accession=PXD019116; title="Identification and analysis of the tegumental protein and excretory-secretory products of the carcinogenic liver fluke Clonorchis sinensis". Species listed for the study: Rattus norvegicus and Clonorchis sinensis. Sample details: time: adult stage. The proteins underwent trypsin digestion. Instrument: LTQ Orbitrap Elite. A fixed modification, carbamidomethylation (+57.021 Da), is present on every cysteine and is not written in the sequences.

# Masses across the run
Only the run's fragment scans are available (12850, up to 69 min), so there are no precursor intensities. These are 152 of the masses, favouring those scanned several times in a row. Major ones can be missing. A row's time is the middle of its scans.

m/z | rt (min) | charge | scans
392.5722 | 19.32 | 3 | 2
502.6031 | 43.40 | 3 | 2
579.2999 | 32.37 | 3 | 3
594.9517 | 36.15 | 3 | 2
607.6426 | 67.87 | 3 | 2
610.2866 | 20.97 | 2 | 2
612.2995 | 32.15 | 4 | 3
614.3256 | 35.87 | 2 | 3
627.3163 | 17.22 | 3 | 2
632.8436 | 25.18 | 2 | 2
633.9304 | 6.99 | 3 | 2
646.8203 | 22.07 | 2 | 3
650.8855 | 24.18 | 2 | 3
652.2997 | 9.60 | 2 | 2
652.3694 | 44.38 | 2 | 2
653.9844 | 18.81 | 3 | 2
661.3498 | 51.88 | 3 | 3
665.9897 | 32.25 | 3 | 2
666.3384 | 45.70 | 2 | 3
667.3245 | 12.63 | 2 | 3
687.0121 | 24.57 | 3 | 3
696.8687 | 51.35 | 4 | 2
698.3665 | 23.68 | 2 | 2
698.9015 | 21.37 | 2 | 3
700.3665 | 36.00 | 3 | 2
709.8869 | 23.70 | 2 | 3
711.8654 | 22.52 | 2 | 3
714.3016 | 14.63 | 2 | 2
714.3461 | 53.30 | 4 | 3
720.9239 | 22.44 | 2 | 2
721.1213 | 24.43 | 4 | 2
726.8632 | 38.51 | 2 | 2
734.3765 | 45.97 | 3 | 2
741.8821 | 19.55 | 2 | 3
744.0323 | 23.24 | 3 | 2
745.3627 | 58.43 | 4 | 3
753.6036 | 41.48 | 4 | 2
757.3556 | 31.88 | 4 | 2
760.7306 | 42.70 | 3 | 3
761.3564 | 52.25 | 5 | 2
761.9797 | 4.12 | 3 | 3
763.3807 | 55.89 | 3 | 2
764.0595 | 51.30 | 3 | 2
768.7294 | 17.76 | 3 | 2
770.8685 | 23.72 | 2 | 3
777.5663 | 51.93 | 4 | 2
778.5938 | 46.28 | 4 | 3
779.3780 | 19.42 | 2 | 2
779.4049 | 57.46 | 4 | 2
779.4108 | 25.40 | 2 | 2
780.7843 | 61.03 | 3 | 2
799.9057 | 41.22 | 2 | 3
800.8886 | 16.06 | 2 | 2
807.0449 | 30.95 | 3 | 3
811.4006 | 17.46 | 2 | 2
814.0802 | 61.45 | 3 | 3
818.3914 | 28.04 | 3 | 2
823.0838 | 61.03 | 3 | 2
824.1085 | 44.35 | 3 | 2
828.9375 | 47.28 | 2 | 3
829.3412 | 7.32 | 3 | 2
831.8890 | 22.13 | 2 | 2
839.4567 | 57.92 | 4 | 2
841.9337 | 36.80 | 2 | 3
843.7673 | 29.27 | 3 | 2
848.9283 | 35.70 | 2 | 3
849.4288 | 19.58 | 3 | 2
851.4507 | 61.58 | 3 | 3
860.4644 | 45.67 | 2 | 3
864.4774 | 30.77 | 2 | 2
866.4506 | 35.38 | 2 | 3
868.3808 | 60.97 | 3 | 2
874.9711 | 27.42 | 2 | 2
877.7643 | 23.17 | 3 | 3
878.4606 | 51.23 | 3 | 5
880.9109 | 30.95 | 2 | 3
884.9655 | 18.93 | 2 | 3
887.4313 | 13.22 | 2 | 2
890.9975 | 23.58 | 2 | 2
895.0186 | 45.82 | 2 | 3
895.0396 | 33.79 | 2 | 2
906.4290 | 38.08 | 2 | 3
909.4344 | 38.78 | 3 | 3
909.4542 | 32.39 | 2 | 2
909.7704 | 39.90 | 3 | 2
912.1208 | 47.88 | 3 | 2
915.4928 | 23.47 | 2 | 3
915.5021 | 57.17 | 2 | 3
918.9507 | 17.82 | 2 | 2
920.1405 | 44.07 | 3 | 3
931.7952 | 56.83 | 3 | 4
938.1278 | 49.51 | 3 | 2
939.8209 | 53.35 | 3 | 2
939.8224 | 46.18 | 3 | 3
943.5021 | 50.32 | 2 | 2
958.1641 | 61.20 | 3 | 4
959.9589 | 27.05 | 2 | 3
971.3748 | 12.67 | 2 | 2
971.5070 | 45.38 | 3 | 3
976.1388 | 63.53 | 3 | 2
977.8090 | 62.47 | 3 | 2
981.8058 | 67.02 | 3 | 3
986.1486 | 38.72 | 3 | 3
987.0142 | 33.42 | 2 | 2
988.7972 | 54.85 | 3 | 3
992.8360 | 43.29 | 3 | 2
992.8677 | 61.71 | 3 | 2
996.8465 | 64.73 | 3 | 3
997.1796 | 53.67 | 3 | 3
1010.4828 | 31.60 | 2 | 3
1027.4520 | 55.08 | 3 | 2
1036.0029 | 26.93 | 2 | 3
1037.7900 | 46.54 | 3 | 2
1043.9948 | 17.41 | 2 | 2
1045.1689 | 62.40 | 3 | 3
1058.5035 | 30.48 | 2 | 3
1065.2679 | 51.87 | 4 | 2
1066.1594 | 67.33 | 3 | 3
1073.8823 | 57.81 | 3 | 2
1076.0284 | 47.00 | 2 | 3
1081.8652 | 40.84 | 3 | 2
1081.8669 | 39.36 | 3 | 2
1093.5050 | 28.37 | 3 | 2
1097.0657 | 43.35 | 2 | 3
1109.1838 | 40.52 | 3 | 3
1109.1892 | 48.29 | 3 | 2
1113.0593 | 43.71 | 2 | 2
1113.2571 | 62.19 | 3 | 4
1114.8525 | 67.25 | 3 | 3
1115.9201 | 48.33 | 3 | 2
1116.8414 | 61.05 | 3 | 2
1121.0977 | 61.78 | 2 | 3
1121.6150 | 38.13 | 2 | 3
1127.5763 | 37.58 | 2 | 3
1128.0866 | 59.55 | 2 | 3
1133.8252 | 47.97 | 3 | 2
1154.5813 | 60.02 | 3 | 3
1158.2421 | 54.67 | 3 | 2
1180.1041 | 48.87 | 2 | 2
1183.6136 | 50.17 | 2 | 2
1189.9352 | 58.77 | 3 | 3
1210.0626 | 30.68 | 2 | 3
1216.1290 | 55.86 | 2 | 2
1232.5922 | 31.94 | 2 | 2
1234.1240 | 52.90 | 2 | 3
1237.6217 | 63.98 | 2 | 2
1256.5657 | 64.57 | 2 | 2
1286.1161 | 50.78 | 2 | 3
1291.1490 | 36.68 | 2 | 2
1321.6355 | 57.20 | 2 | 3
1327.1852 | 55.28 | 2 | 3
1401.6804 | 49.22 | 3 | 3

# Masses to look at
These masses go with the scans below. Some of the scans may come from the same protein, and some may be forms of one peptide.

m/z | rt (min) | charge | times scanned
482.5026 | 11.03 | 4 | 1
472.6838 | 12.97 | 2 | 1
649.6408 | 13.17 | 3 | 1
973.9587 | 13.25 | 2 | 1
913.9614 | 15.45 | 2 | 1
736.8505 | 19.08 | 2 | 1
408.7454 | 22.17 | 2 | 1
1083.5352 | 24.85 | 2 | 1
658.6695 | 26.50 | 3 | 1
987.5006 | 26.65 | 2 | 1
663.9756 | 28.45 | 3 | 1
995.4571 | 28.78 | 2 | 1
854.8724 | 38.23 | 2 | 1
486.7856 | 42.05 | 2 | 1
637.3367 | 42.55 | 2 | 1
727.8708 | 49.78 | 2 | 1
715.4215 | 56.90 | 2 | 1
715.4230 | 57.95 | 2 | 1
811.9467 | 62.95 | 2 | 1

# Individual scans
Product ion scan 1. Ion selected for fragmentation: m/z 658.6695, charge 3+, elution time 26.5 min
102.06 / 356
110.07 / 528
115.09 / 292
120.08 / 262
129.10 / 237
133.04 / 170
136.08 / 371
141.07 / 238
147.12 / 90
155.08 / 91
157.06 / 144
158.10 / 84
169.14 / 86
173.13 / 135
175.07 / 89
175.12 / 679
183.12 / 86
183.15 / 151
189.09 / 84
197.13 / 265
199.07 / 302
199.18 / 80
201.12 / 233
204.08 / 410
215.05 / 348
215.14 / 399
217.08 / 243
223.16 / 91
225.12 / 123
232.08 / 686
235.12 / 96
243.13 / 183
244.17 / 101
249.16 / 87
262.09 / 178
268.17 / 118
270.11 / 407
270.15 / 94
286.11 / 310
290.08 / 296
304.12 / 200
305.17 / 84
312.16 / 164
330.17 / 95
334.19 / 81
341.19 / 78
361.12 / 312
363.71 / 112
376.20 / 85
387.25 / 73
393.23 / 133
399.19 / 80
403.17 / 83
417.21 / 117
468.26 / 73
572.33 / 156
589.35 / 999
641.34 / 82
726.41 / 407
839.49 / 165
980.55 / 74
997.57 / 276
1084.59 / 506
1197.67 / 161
Candidate: ACELSSELSGTIHPVAFR
Reliability: 0.99
Source protein: Glutathione S-transferase omega-1 (CLF_105893, H2KTR3)
Interpreted peaks:
E immonium 102.06
H immonium 110.07
F immonium 120.08
C(cam) immonium 133.04
int SS-H2O 157.06
y(1)-NH3 158.10
int LS-CO 173.13
int SS 175.07
y(1) 175.12
int LS-H2O 183.12
int PV 197.13
int SE-H2O 199.07
int LS 201.12
a(2) 204.08
int TI 215.14
int SE 217.08
int EL-H2O 225.12
b(2) 232.08
int EL 243.13
int CE-CO 262.09
int SSE-H2O 286.11
int CE 290.08
int SSE 304.12
y(2)-NH3 305.17
b(3) 361.12
y(6)++ 363.71
y(3)-NH3 376.20
y(3) 393.23
int CEL 403.17
y(5)-NH3 572.33
y(5) 589.35
y(6) 726.41
y(7) 839.49
y(9) 997.57
y(10) 1084.59

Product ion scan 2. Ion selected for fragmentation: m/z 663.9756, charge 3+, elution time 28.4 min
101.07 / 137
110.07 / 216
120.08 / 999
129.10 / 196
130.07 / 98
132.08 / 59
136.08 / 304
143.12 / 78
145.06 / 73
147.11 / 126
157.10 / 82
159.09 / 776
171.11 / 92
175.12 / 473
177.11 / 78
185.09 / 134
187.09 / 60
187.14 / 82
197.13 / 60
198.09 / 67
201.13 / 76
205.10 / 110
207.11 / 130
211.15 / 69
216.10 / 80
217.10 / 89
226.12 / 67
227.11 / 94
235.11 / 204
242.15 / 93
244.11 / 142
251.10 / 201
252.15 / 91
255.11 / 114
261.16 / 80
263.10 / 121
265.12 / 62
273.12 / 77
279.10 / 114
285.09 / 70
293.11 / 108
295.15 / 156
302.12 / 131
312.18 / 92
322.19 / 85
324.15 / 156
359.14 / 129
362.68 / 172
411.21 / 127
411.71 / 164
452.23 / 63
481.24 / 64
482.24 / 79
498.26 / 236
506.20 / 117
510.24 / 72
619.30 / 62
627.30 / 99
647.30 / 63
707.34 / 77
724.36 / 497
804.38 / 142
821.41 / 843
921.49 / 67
Candidate: FGWDYEGSQVPPEWHR
Reliability: 0.99
Source protein: NADH dehydrogenase [ubiquinone] 1 alpha subcomplex subunit 12 (CLF_104933, G7YCM3)
Interpreted peaks:
Q immonium 101.07
H immonium 110.07
F immonium 120.08
Y immonium 136.08
int GS 145.06
W immonium 159.09
y(1) 175.12
a(2) 177.11
b(2)-H2O 187.09
b(2) 205.10
int SQ 216.10
int GW 244.11
int DY-CO 251.10
int GSQ-H2O 255.11
int YE-CO 265.12
int GSQ 273.12
int DY 279.10
int YE 293.11
y(2)-NH3 295.15
int WD 302.12
y(2) 312.18
int GWD 359.14
y(5)++ 362.68
y(6)++ 411.21
y(7)-NH3++ 452.23
y(3)-NH3 481.24
y(3) 498.26
b(4) 506.20
y(4) 627.30
int PPEWH 647.30
y(5)-NH3 707.34
y(5) 724.36
y(6)-NH3 804.38
y(6) 821.41

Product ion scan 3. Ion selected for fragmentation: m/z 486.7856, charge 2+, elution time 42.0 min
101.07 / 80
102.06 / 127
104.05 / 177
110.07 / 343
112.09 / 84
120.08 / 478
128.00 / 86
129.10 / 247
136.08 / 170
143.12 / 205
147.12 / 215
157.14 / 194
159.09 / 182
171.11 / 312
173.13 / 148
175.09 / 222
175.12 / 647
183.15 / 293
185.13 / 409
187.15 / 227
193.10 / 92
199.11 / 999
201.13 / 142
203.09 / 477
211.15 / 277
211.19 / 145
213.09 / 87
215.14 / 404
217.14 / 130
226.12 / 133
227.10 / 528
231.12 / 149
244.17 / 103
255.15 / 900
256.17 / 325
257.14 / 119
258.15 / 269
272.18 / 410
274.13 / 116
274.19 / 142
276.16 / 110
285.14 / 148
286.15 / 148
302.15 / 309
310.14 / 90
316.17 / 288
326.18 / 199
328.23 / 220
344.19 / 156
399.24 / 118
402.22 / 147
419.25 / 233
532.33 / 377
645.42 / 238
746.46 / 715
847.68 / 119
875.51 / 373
Candidate: PETILFPR
Reliability: 0.99
Source protein: Innexin (inx, A0A419PPW6)
Interpreted peaks:
E immonium 102.06
R-NH3 immonium 112.09
F immonium 120.08
y(1) 175.12
int TI-CO 187.15
a(2) 199.11
int TI 215.14
b(2) 227.10
y(2)-NH3 255.15
y(4)-NH3++ 258.15
y(2) 272.18
b(3)-H2O 310.14
y(3)-NH3 402.22
y(3) 419.25
y(4) 532.33
y(5) 645.42
y(6) 746.46
y(7) 875.51

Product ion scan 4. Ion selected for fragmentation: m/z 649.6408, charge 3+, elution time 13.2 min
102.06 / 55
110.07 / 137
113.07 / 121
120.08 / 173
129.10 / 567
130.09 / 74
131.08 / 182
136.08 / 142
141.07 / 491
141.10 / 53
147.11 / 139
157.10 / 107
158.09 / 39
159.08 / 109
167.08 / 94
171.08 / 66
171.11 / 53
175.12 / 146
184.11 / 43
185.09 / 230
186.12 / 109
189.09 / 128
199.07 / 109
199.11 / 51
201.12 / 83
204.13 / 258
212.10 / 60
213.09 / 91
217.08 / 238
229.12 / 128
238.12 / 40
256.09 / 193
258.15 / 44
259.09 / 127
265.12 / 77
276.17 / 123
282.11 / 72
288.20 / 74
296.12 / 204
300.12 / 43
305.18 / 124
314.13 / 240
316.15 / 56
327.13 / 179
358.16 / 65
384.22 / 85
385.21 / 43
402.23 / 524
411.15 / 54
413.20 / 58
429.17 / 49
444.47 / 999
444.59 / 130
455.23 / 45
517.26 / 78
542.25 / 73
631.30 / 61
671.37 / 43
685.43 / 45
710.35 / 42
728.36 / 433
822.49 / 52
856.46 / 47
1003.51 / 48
Candidate: GTDPSEVEEFKPNDPTGK
Reliability: 0.99
Source protein: Glutathione S-transferase omega-1 (CLF_105893, H2KTR3)
Interpreted peaks:
E immonium 102.06
F immonium 120.08
y(1)-H2O 129.10
y(1)-NH3 130.09
a(2) 131.08
b(2)-H2O 141.07
y(1) 147.11
b(2) 159.08
y(2)-H2O 186.12
y(2) 204.13
b(3)-H2O 256.09
int TDP-H2O 296.12
y(3) 305.18
int TDP 314.13
int SEV 316.15
int PND 327.13
int EVE 358.16
y(4)-H2O 384.22
y(4)-NH3 385.21
y(4) 402.23
int PSEV 413.20
y(5) 517.26
int PSEVE 542.25
y(6) 631.30
y(7)-H2O 710.35
y(7) 728.36
y(8) 856.46
y(9) 1003.51

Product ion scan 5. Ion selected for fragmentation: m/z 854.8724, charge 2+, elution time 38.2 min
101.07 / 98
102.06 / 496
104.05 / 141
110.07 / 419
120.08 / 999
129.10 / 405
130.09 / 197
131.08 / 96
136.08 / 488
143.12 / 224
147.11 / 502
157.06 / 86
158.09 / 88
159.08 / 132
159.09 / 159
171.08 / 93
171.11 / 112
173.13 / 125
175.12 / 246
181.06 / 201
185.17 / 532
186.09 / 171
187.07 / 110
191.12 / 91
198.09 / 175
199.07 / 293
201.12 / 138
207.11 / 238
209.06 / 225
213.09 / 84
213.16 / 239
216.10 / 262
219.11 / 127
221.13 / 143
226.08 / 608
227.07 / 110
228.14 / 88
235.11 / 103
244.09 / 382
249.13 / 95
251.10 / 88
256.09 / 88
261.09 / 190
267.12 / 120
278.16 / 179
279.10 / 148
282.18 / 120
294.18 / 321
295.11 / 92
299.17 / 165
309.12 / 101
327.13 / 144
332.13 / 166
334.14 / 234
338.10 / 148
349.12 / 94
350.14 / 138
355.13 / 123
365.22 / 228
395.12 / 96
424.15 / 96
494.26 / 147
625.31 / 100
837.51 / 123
Candidate: ENEGGTFADYMEAFK
Reliability: 0.90
Source protein: Myosin essential light chain striated adductor muscle (CLF_108070, G7YHJ8)
Interpreted peaks:
a(1) 102.06
M immonium 104.05
F immonium 120.08
y(1)-H2O 129.10
y(1)-NH3 130.09
Y immonium 136.08
y(1) 147.11
a(2) 216.10
b(2)-H2O 226.08
b(2)-NH3 227.07
b(2) 244.09
y(2) 294.18
int MEA 332.13
int FAD 334.14
int ADY 350.14
b(3)-H2O 355.13
y(3) 365.22
int YME 424.15
y(4) 494.26

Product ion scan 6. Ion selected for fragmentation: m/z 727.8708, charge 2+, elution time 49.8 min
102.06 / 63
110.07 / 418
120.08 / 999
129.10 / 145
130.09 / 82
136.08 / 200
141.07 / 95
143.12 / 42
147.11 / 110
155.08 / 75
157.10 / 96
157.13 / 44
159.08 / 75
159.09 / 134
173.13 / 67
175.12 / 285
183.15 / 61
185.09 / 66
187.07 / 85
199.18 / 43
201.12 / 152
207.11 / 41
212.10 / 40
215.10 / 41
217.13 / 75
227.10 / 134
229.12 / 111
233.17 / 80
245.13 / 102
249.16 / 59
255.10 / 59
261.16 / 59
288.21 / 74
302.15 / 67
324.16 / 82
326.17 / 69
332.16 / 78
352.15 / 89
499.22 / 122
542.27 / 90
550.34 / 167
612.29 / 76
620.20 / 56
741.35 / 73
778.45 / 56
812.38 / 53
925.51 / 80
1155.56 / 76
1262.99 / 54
Candidate: ADLDDFIDVYLR
Reliability: 0.99
Source protein: Innexin (inx, A0A419PPW6)
Interpreted peaks:
F immonium 120.08
Y immonium 136.08
a(2) 159.08
y(1) 175.12
b(2) 187.07
y(2) 288.21
y(4) 550.34
y(6) 778.45
y(7) 925.51
y(9) 1155.56

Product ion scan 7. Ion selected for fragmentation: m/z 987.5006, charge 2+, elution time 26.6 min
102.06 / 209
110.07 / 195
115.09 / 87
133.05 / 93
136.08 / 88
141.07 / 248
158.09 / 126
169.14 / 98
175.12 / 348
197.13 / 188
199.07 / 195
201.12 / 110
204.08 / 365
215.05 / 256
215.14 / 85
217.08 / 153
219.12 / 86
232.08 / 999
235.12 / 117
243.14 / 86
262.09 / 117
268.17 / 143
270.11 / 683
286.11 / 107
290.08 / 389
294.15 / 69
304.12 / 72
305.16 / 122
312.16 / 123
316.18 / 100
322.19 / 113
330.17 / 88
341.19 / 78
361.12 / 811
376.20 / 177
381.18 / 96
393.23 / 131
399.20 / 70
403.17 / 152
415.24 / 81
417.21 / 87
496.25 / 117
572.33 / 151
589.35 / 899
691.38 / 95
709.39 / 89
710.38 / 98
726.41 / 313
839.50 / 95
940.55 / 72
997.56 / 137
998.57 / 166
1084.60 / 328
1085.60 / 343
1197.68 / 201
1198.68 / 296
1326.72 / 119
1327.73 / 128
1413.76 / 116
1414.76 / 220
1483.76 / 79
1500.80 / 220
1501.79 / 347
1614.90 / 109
The same neutral mass as scan 1, at another charge and at about the same time. The peaks in common include that scan's b(3), y(1), y(3), y(5), y(6), y(7), y(9) and y(10).
Candidate: ACELSSELSGTIHPVAFR
Reliability: 0.99
Source protein: Glutathione S-transferase omega-1 (CLF_105893, H2KTR3)
Interpreted peaks:
E immonium 102.06
H immonium 110.07
C(cam) immonium 133.05
y(1)-NH3 158.09
int PV-CO 169.14
y(1) 175.12
int PV 197.13
int SE-H2O 199.07
int LS 201.12
a(2) 204.08
int SE 217.08
b(2) 232.08
int HP 235.12
int CE-CO 262.09
int PVA 268.17
int CE 290.08
y(2)-NH3 305.16
y(2) 322.19
b(3) 361.12
y(3)-NH3 376.20
y(3) 393.23
int CEL 403.17
int PVAF 415.24
y(5)-NH3 572.33
y(5) 589.35
y(6)-NH3 709.39
y(6) 726.41
y(7) 839.50
y(8) 940.55
y(9) 997.56
y(9) isotope 998.57
y(10) 1084.60
y(10) isotope 1085.60
y(11) 1197.68
y(11) isotope 1198.68
y(12) 1326.72
y(13) 1413.76
y(14)-NH3 1483.76
y(14) 1500.80
y(14) isotope 1501.79

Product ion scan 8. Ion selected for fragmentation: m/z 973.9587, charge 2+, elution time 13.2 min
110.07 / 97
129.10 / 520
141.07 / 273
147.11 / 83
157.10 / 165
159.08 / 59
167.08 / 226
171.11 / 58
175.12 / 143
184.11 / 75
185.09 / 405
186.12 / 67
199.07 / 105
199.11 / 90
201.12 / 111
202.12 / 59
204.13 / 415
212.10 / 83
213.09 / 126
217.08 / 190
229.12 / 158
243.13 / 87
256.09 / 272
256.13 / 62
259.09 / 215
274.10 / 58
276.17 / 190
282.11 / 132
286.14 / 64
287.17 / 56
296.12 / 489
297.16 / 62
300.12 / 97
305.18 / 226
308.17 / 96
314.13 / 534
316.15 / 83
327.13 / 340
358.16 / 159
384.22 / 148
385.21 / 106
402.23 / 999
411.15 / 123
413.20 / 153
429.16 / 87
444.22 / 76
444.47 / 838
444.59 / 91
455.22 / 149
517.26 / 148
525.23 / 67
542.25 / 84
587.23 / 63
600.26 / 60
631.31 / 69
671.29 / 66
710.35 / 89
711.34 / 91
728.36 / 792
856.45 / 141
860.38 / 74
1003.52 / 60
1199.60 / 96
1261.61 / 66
The same neutral mass as scan 4, at another charge and at about the same time. Shared peaks include scan 4's y(2), y(3), y(4), y(5), y(6), y(7), y(8) and y(9).
Candidate: GTDPSEVEEFKPNDPTGK
Reliability: 0.99
Source protein: Glutathione S-transferase omega-1 (CLF_105893, H2KTR3)
Interpreted peaks:
y(1)-H2O 129.10
b(2)-H2O 141.07
y(1) 147.11
b(2) 159.08
y(2)-H2O 186.12
y(2) 204.13
b(3)-H2O 256.09
int PTG 256.13
b(3) 274.10
int DPS-H2O 282.11
y(3)-H2O 287.17
int TDP-H2O 296.12
int DPS 300.12
y(3) 305.18
int TDP 314.13
int SEV 316.15
int PND 327.13
int EVE 358.16
y(4)-H2O 384.22
y(4)-NH3 385.21
y(4) 402.23
int PSEV 413.20
int DPSE 429.16
int KPND 455.22
y(5) 517.26
int PNDPT 525.23
int PSEVE 542.25
b(6) 587.23
y(6) 631.31
int PSEVEE 671.29
y(7)-H2O 710.35
y(7) 728.36
y(8) 856.45
y(9) 1003.52
y(11) 1261.61

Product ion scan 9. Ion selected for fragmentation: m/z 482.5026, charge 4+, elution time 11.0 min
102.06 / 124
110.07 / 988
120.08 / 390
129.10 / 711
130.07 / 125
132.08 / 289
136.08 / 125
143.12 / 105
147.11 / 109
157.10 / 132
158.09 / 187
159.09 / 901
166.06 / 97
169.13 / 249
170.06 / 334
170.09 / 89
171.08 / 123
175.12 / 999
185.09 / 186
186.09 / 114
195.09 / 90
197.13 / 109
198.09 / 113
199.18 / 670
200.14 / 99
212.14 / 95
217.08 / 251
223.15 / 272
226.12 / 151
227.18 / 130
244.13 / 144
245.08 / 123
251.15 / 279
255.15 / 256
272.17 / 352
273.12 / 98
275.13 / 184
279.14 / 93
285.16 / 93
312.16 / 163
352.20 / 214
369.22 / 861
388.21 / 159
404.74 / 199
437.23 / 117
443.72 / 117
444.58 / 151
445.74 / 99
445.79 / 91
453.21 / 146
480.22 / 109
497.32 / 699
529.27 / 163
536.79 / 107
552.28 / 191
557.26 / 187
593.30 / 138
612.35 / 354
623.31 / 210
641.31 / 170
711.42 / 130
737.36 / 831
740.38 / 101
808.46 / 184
Candidate: WLHHITDESPVDKPPR
Reliability: 0.99
Source protein: NADH dehydrogenase [ubiquinone] 1 alpha subcomplex subunit 12 (CLF_104933, G7YCM3)
Interpreted peaks:
E immonium 102.06
H immonium 110.07
int SP-CO 157.10
y(1)-NH3 158.09
W immonium 159.09
int PV-CO 169.13
y(1) 175.12
int SP 185.09
int PV 197.13
int TD 217.08
int LH-CO 223.15
int DK 244.13
int DE 245.08
int LH 251.15
y(2)-NH3 255.15
y(2) 272.17
int HH 275.13
int PVD 312.16
y(3)-NH3 352.20
y(3) 369.22
y(7)++ 404.74
b(3) 437.23
y(4) 497.32
y(5) 612.35
y(6) 711.42
y(7) 808.46

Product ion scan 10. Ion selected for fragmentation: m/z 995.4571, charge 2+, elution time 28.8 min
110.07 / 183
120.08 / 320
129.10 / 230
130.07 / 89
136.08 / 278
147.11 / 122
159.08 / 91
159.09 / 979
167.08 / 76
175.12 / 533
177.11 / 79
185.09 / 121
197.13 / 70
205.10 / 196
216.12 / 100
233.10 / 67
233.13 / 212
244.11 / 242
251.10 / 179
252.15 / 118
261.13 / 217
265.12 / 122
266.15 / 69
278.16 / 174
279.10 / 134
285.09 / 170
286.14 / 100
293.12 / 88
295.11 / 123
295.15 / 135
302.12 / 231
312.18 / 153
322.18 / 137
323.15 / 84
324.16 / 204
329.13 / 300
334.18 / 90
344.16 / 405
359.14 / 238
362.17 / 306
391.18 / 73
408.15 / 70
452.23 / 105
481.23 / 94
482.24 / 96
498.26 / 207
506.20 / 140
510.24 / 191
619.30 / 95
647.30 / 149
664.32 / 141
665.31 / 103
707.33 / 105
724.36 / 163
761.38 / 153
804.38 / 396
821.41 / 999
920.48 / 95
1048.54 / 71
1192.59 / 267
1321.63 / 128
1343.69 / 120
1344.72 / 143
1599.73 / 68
Same neutral mass as scan 2, in a different charge state and at about the same time. Shared peaks include scan 2's b(2), b(4), y(1), y(2), y(3), y(5) and y(6).
Candidate: FGWDYEGSQVPPEWHR
Reliability: 0.99
Source protein: NADH dehydrogenase [ubiquinone] 1 alpha subcomplex subunit 12 (CLF_104933, G7YCM3)
Interpreted peaks:
H immonium 110.07
F immonium 120.08
Y immonium 136.08
W immonium 159.09
y(1) 175.12
a(2) 177.11
b(2) 205.10
int GW 244.11
int DY-CO 251.10
int DY 279.10
y(2)-NH3 295.15
int WD 302.12
y(2) 312.18
int PPE 324.16
int GWD 359.14
y(3)-NH3 481.23
y(3) 498.26
b(4) 506.20
int PPEW 510.24
int PPEWH 647.30
y(5)-NH3 707.33
y(5) 724.36
y(6)-NH3 804.38
y(6) 821.41
y(7) 920.48
y(8) 1048.54
y(10) 1192.59
y(11) 1321.63
y(13) 1599.73

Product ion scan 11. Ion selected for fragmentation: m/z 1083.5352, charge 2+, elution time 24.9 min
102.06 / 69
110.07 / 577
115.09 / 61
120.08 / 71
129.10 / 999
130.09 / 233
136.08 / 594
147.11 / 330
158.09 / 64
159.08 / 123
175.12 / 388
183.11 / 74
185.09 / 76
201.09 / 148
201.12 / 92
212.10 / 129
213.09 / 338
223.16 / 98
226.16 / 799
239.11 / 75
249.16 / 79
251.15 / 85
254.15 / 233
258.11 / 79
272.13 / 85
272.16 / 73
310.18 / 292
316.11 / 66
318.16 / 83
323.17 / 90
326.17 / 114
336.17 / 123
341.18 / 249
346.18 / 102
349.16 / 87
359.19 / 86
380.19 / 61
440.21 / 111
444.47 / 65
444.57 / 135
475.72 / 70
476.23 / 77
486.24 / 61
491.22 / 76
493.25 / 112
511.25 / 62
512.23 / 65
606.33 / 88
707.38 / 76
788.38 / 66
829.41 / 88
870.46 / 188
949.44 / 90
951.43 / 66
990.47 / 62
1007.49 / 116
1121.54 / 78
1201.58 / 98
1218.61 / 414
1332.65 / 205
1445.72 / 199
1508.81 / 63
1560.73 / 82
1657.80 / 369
Candidate: [Gln->pyro-Glu]-QGDPKPDINPNHYTLFGNR
Reliability: 0.99
Source protein: Glutathione S-transferase omega-1 (CLF_105893, H2KTR3)
Interpreted peaks:
H immonium 110.07
F immonium 120.08
Y immonium 136.08
y(1)-NH3 158.09
y(1) 175.12
int PDI 326.17
int DPK 341.18
y(3) 346.18
int PNH 349.16
int PDIN 440.21
y(4)-NH3 476.23
b(5)-H2O 491.22
y(4) 493.25
int PNHY 512.23
y(5) 606.33
y(6) 707.38
y(14)++ 829.41
y(7) 870.46
y(8)-NH3 990.47
y(8) 1007.49
y(9) 1121.54
y(10)-NH3 1201.58
y(10) 1218.61
y(11) 1332.65
y(12) 1445.72
b(14) 1560.73
y(14) 1657.80

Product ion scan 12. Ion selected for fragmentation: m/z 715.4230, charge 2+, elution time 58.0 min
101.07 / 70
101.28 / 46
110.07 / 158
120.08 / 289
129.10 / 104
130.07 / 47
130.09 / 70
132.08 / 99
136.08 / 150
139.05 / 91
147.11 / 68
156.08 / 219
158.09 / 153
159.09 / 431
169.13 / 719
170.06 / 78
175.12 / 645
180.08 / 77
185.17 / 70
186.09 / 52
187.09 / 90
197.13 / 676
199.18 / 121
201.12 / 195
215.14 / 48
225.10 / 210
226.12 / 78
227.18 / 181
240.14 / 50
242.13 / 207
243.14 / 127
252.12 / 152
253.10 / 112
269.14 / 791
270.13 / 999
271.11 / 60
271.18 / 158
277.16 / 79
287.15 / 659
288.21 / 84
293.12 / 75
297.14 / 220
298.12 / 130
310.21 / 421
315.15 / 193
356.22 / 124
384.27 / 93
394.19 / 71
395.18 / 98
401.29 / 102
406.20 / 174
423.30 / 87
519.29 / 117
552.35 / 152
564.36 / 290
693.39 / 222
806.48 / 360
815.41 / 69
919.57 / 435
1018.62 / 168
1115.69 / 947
Candidate: QWPVLLEYLLR
Reliability: 0.99
Source protein: Glutathione S-transferase omega-1 (CLF_105893, H2KTR3)
Interpreted peaks:
a(1) 101.07
Y immonium 136.08
y(1)-NH3 158.09
W immonium 159.09
int PV-CO 169.13
y(1) 175.12
int PV 197.13
int LL-CO 199.18
int LE-CO 215.14
int LL 227.18
int LE 243.14
y(2)-NH3 271.18
int YL 277.16
a(2) 287.15
y(2) 288.21
int EY 293.12
b(2)-H2O 297.14
b(2)-NH3 298.12
int PVL 310.21
b(2) 315.15
int LLE 356.22
y(3)-NH3 384.27
b(3)-H2O 394.19
b(3)-NH3 395.18
y(3) 401.29
int LEY 406.20
int LLEY 519.29
int PVLLE 552.35
y(4) 564.36
y(5) 693.39
y(6) 806.48
y(7) 919.57
y(9) 1115.69

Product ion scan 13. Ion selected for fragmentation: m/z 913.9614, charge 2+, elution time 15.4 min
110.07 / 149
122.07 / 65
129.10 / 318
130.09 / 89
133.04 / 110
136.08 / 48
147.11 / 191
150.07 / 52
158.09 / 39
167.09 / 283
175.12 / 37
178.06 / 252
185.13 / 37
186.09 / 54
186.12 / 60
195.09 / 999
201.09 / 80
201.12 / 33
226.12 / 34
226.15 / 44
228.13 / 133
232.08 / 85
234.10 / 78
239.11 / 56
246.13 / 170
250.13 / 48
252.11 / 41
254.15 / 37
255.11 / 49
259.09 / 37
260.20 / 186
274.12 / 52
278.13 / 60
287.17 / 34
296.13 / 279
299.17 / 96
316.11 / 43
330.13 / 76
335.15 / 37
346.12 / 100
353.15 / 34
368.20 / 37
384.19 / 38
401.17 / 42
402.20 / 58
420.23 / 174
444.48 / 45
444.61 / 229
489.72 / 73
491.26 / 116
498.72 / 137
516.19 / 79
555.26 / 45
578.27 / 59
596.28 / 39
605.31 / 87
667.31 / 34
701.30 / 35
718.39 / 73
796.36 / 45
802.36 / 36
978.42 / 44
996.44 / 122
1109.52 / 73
Candidate: GHTGKDAEEAILNACLK
Reliability: 0.99
Source protein: Glutathione S-transferase omega-1 (CLF_105893, H2KTR3)
Interpreted peaks:
H immonium 110.07
y(1)-H2O 129.10
y(1)-NH3 130.09
C(cam) immonium 133.04
y(1) 147.11
int NA-CO 158.09
a(2) 167.09
int AI 185.13
int NA 186.09
int GK 186.12
b(2) 195.09
int AE 201.09
int LN 228.13
int AC 232.08
int HT 239.11
int CL-CO 246.13
int EE 259.09
y(2) 260.20
int CL 274.12
b(3)-H2O 278.13
int TGK 287.17
b(3) 296.13
int LNA 299.17
int DAE 316.11
int AEE 330.13
b(4)-H2O 335.15
int NAC 346.12
int AEEA 401.17
int TGKD 402.20
y(3) 420.23
b(10)-H2O++ 489.72
y(4) 491.26
b(10)++ 498.72
b(11)++ 555.26
b(6)-H2O 578.27
b(6) 596.28
y(5) 605.31
b(7) 667.31
y(6) 718.39
b(8) 796.36
b(10)-H2O 978.42
b(10) 996.44
b(11) 1109.52

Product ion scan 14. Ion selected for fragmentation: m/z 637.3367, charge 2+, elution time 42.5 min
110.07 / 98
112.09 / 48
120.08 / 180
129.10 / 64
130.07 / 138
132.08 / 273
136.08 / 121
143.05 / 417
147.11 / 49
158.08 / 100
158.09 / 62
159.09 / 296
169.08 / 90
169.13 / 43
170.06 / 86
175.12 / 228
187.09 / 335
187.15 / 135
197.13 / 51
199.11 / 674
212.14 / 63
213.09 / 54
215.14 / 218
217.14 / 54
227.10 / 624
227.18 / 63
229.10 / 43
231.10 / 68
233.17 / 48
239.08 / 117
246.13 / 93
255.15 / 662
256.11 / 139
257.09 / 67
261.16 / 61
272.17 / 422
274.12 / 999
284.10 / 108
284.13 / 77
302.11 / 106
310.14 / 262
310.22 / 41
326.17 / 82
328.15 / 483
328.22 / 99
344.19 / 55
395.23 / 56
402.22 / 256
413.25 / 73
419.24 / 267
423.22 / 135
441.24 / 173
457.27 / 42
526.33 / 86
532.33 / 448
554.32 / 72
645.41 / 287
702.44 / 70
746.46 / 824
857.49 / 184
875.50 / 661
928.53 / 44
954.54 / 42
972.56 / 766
Relative to scan 3, the neutral mass is about 301.10 Da heavier. Shared peaks include scan 3's y(1), y(2), y(3), y(4), y(5), y(6) and y(7).
Candidate: DWPETILFPR
Reliability: 0.99
Source protein: Innexin (inx, A0A419PPW6)
Interpreted peaks:
R-NH3 immonium 112.09
F immonium 120.08
y(1)-NH3 158.09
W immonium 159.09
y(1) 175.12
int TI-CO 187.15
int TI-H2O 197.13
int PE-CO 199.11
int ET-H2O 213.09
int TI 215.14
int PE 227.10
int IL 227.18
int ET 231.10
y(2)-NH3 255.15
y(2) 272.17
a(2) 274.12
b(2)-H2O 284.10
b(2) 302.11
int PET-H2O 310.14
int TIL-H2O 310.22
int ETI-H2O 326.17
int PET 328.15
int TIL 328.22
int ETI 344.19
y(3)-NH3 402.22
y(3) 419.24
int PETI 441.24
int ETIL 457.27
y(4) 532.33
int PETIL 554.32
y(5) 645.41
y(6) 746.46
y(7)-H2O 857.49
y(7) 875.50
y(8) 972.56

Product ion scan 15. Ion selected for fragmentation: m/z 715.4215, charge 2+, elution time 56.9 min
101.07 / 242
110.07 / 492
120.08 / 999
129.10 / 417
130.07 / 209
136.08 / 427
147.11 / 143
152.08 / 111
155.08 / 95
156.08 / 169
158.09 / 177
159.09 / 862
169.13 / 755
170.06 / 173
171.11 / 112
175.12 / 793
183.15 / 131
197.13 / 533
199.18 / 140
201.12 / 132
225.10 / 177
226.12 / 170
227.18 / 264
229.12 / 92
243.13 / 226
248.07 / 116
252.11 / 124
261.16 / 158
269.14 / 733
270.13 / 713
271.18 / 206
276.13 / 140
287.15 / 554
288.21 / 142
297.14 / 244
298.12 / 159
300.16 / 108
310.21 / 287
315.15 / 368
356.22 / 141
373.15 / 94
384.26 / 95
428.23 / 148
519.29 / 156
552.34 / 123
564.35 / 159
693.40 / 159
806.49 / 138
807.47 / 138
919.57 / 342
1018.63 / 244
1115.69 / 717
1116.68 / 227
Same precursor as scan 12. The peaks in common include scan 12's b(2), y(1), y(2), y(4), y(5), y(6), y(7) and y(9).
Candidate: QWPVLLEYLLR
Reliability: 0.99
Source protein: Glutathione S-transferase omega-1 (CLF_105893, H2KTR3)
Interpreted peaks:
a(1) 101.07
Y immonium 136.08
y(1)-NH3 158.09
W immonium 159.09
int PV-CO 169.13
y(1) 175.12
int PV 197.13
int LL-CO 199.18
int LL 227.18
int LE 243.13
y(2)-NH3 271.18
a(2) 287.15
y(2) 288.21
b(2)-H2O 297.14
b(2)-NH3 298.12
int PVL 310.21
b(2) 315.15
int LLE 356.22
y(3)-NH3 384.26
int LLEY 519.29
y(4) 564.35
y(5) 693.40
y(6) 806.49
y(7) 919.57
y(8) 1018.63
y(9) 1115.69

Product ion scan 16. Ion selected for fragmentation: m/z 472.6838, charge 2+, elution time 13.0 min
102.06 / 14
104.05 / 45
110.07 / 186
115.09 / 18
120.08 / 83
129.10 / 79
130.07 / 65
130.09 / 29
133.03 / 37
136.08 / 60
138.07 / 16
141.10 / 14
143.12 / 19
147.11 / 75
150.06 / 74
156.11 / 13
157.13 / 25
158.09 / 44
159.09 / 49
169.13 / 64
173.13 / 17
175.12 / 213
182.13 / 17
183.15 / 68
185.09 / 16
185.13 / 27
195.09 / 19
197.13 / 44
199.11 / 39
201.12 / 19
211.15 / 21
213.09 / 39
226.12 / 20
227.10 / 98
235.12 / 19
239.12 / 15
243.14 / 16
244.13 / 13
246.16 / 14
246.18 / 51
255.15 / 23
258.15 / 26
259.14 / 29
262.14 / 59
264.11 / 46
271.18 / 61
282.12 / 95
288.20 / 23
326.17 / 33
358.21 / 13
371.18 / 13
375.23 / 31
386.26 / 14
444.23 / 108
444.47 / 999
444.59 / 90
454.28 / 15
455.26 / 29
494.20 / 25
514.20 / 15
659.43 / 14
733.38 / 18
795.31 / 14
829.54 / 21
Candidate: SGHPDWDM
Reliability: 0.90
Source protein: Glutathione S-transferase omega-1 (CLF_105893, H2KTR3)
Interpreted peaks:
M immonium 104.05
H immonium 110.07
y(1) 150.06
W immonium 159.09
b(3)-H2O 264.11
b(3) 282.12
b(5) 494.20
b(7) 795.31

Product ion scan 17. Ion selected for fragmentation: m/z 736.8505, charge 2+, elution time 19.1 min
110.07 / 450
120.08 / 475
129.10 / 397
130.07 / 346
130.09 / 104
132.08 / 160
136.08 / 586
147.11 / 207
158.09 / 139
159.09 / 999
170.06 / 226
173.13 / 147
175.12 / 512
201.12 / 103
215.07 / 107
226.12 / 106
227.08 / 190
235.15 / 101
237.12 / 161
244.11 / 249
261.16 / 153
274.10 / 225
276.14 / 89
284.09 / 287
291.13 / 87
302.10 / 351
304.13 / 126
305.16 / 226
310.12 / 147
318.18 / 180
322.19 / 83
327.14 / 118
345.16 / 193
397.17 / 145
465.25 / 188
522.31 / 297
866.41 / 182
Candidate: WGTYVGTDQFGNK
Reliability: 0.99
Source protein: NADH dehydrogenase [ubiquinone] 1 alpha subcomplex subunit 12 (CLF_104933, G7YCM3)
Interpreted peaks:
F immonium 120.08
y(1)-H2O 129.10
y(1)-NH3 130.09
Y immonium 136.08
y(1) 147.11
W immonium 159.09
b(2) 244.11
y(2) 261.16
int GTD 274.10
int QF 276.14
y(3) 318.18
b(3)-H2O 327.14
b(3) 345.16
y(4) 465.25
y(8) 866.41

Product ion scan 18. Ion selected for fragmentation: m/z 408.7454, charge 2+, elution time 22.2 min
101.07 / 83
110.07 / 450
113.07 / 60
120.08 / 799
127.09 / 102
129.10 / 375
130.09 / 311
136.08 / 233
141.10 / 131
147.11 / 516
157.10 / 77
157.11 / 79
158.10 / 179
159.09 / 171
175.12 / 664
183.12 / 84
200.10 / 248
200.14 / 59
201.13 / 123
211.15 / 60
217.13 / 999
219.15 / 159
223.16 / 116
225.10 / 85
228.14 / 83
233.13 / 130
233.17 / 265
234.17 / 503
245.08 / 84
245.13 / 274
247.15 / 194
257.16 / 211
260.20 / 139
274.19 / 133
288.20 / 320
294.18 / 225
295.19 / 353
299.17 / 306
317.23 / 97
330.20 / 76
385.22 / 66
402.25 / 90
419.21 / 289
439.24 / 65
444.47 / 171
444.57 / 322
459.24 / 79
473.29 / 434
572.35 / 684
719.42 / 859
Candidate: PFVAQVR
Reliability: 0.99
Source protein: Glutathione S-transferase omega-1 (CLF_105893, H2KTR3)
Interpreted peaks:
Q immonium 101.07
F immonium 120.08
y(1)-H2O 157.11
y(1)-NH3 158.10
y(1) 175.12
int AQ 200.10
int QV-CO 200.14
a(2) 217.13
int QV 228.14
b(2) 245.13
y(2)-NH3 257.16
y(2) 274.19
int VAQ 299.17
y(3)-NH3 385.22
y(3) 402.25
y(4) 473.29
y(5) 572.35
y(6) 719.42

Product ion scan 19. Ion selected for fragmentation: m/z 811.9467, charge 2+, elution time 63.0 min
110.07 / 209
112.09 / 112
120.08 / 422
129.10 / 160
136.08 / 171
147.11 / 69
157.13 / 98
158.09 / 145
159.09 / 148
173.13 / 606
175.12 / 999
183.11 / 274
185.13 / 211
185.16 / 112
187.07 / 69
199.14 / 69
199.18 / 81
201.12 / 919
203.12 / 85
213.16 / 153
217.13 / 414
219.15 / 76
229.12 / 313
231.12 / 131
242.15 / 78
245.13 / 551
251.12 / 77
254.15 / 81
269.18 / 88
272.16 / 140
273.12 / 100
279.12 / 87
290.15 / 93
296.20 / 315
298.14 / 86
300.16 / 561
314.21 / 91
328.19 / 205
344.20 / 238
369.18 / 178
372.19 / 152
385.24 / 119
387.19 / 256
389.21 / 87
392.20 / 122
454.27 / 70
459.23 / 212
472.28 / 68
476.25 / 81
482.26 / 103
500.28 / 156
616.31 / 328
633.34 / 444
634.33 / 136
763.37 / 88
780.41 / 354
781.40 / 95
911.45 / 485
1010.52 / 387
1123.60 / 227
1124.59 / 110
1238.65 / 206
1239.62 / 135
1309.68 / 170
Candidate: LSLADLVMFPFVDR
Reliability: 0.99
Source protein: Glutathione S-transferase omega-1 (CLF_105893, H2KTR3)
Interpreted peaks:
R-NH3 immonium 112.09
F immonium 120.08
int LA-CO 157.13
y(1)-NH3 158.09
a(2) 173.13
y(1) 175.12
b(2)-H2O 183.11
int LA 185.13
int LV-CO 185.16
int AD 187.07
b(2) 201.12
int VM-CO 203.12
int LV 213.16
int FP-CO 217.13
int DL 229.12
int VM 231.12
int FP 245.13
int MF-CO 251.12
int SLA-H2O 254.15
int SLA 272.16
y(2)-NH3 273.12
int MF 279.12
y(2) 290.15
b(3)-H2O 296.20
int LAD 300.16
b(3) 314.21
int DLV 328.19
int LVM 344.20
y(3)-NH3 372.19
b(4) 385.24
int SLAD 387.19
y(3) 389.21
int FPF 392.20
int DLVM 459.23
a(5) 472.28
b(5)-H2O 482.26
b(5) 500.28
y(5)-NH3 616.31
y(5) 633.34
y(6)-NH3 763.37
y(6) 780.41
y(7) 911.45
y(8) 1010.52
y(9) 1123.60
y(10) 1238.65
y(11) 1309.68

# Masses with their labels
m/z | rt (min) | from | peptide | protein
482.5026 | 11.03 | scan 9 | WLHHITDESPVDKPPR | NADH dehydrogenase [ubiquinone] 1 alpha subcomplex subunit 12 (G7YCM3)
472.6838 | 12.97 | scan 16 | SGHPDWDM | Glutathione S-transferase omega-1 (H2KTR3)
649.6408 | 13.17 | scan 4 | GTDPSEVEEFKPNDPTGK | Glutathione S-transferase omega-1 (H2KTR3)
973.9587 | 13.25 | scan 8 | GTDPSEVEEFKPNDPTGK | Glutathione S-transferase omega-1 (H2KTR3)
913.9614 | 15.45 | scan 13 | GHTGKDAEEAILNACLK | Glutathione S-transferase omega-1 (H2KTR3)
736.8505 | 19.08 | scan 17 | WGTYVGTDQFGNK | NADH dehydrogenase [ubiquinone] 1 alpha subcomplex subunit 12 (G7YCM3)
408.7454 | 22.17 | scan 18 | PFVAQVR | Glutathione S-transferase omega-1 (H2KTR3)
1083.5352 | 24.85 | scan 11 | [Gln->pyro-Glu]-QGDPKPDINPNHYTLFGNR | Glutathione S-transferase omega-1 (H2KTR3)
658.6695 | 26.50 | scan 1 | ACELSSELSGTIHPVAFR | Glutathione S-transferase omega-1 (H2KTR3)
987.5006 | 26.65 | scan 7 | ACELSSELSGTIHPVAFR | Glutathione S-transferase omega-1 (H2KTR3)
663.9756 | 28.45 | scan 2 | FGWDYEGSQVPPEWHR | NADH dehydrogenase [ubiquinone] 1 alpha subcomplex subunit 12 (G7YCM3)
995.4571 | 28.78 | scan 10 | FGWDYEGSQVPPEWHR | NADH dehydrogenase [ubiquinone] 1 alpha subcomplex subunit 12 (G7YCM3)
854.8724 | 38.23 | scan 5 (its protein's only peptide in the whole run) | ENEGGTFADYMEAFK | Myosin essential light chain striated adductor muscle (G7YHJ8) (rests on one peptide)
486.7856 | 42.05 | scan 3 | PETILFPR | inx
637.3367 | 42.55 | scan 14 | DWPETILFPR | inx
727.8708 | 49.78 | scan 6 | ADLDDFIDVYLR | inx
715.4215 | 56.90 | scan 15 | QWPVLLEYLLR | Glutathione S-transferase omega-1 (H2KTR3)
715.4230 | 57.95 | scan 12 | QWPVLLEYLLR | Glutathione S-transferase omega-1 (H2KTR3)
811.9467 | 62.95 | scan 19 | LSLADLVMFPFVDR | Glutathione S-transferase omega-1 (H2KTR3)

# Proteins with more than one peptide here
- Scans 1, 4, 7, 8, 11, 12, 13, 15, 16, 18 and 19: 8 peptides of Glutathione S-transferase omega-1 (CLF_105893, H2KTR3). These scans cover residues 45-63, 148-182, 197-210, 220-248, 253-259 and 274-281 of its 281 residues.
- Scans 2, 9, 10 and 17: 3 peptides of NADH dehydrogenase [ubiquinone] 1 alpha subcomplex subunit 12 (CLF_104933, G7YCM3). These scans cover residues 39-51 and 72-103 of its 138 residues.
- Scans 3, 6 and 14: 3 peptides of Innexin (inx, A0A419PPW6). These scans cover residues 943-952 and 1041-1052 of its 1112 residues.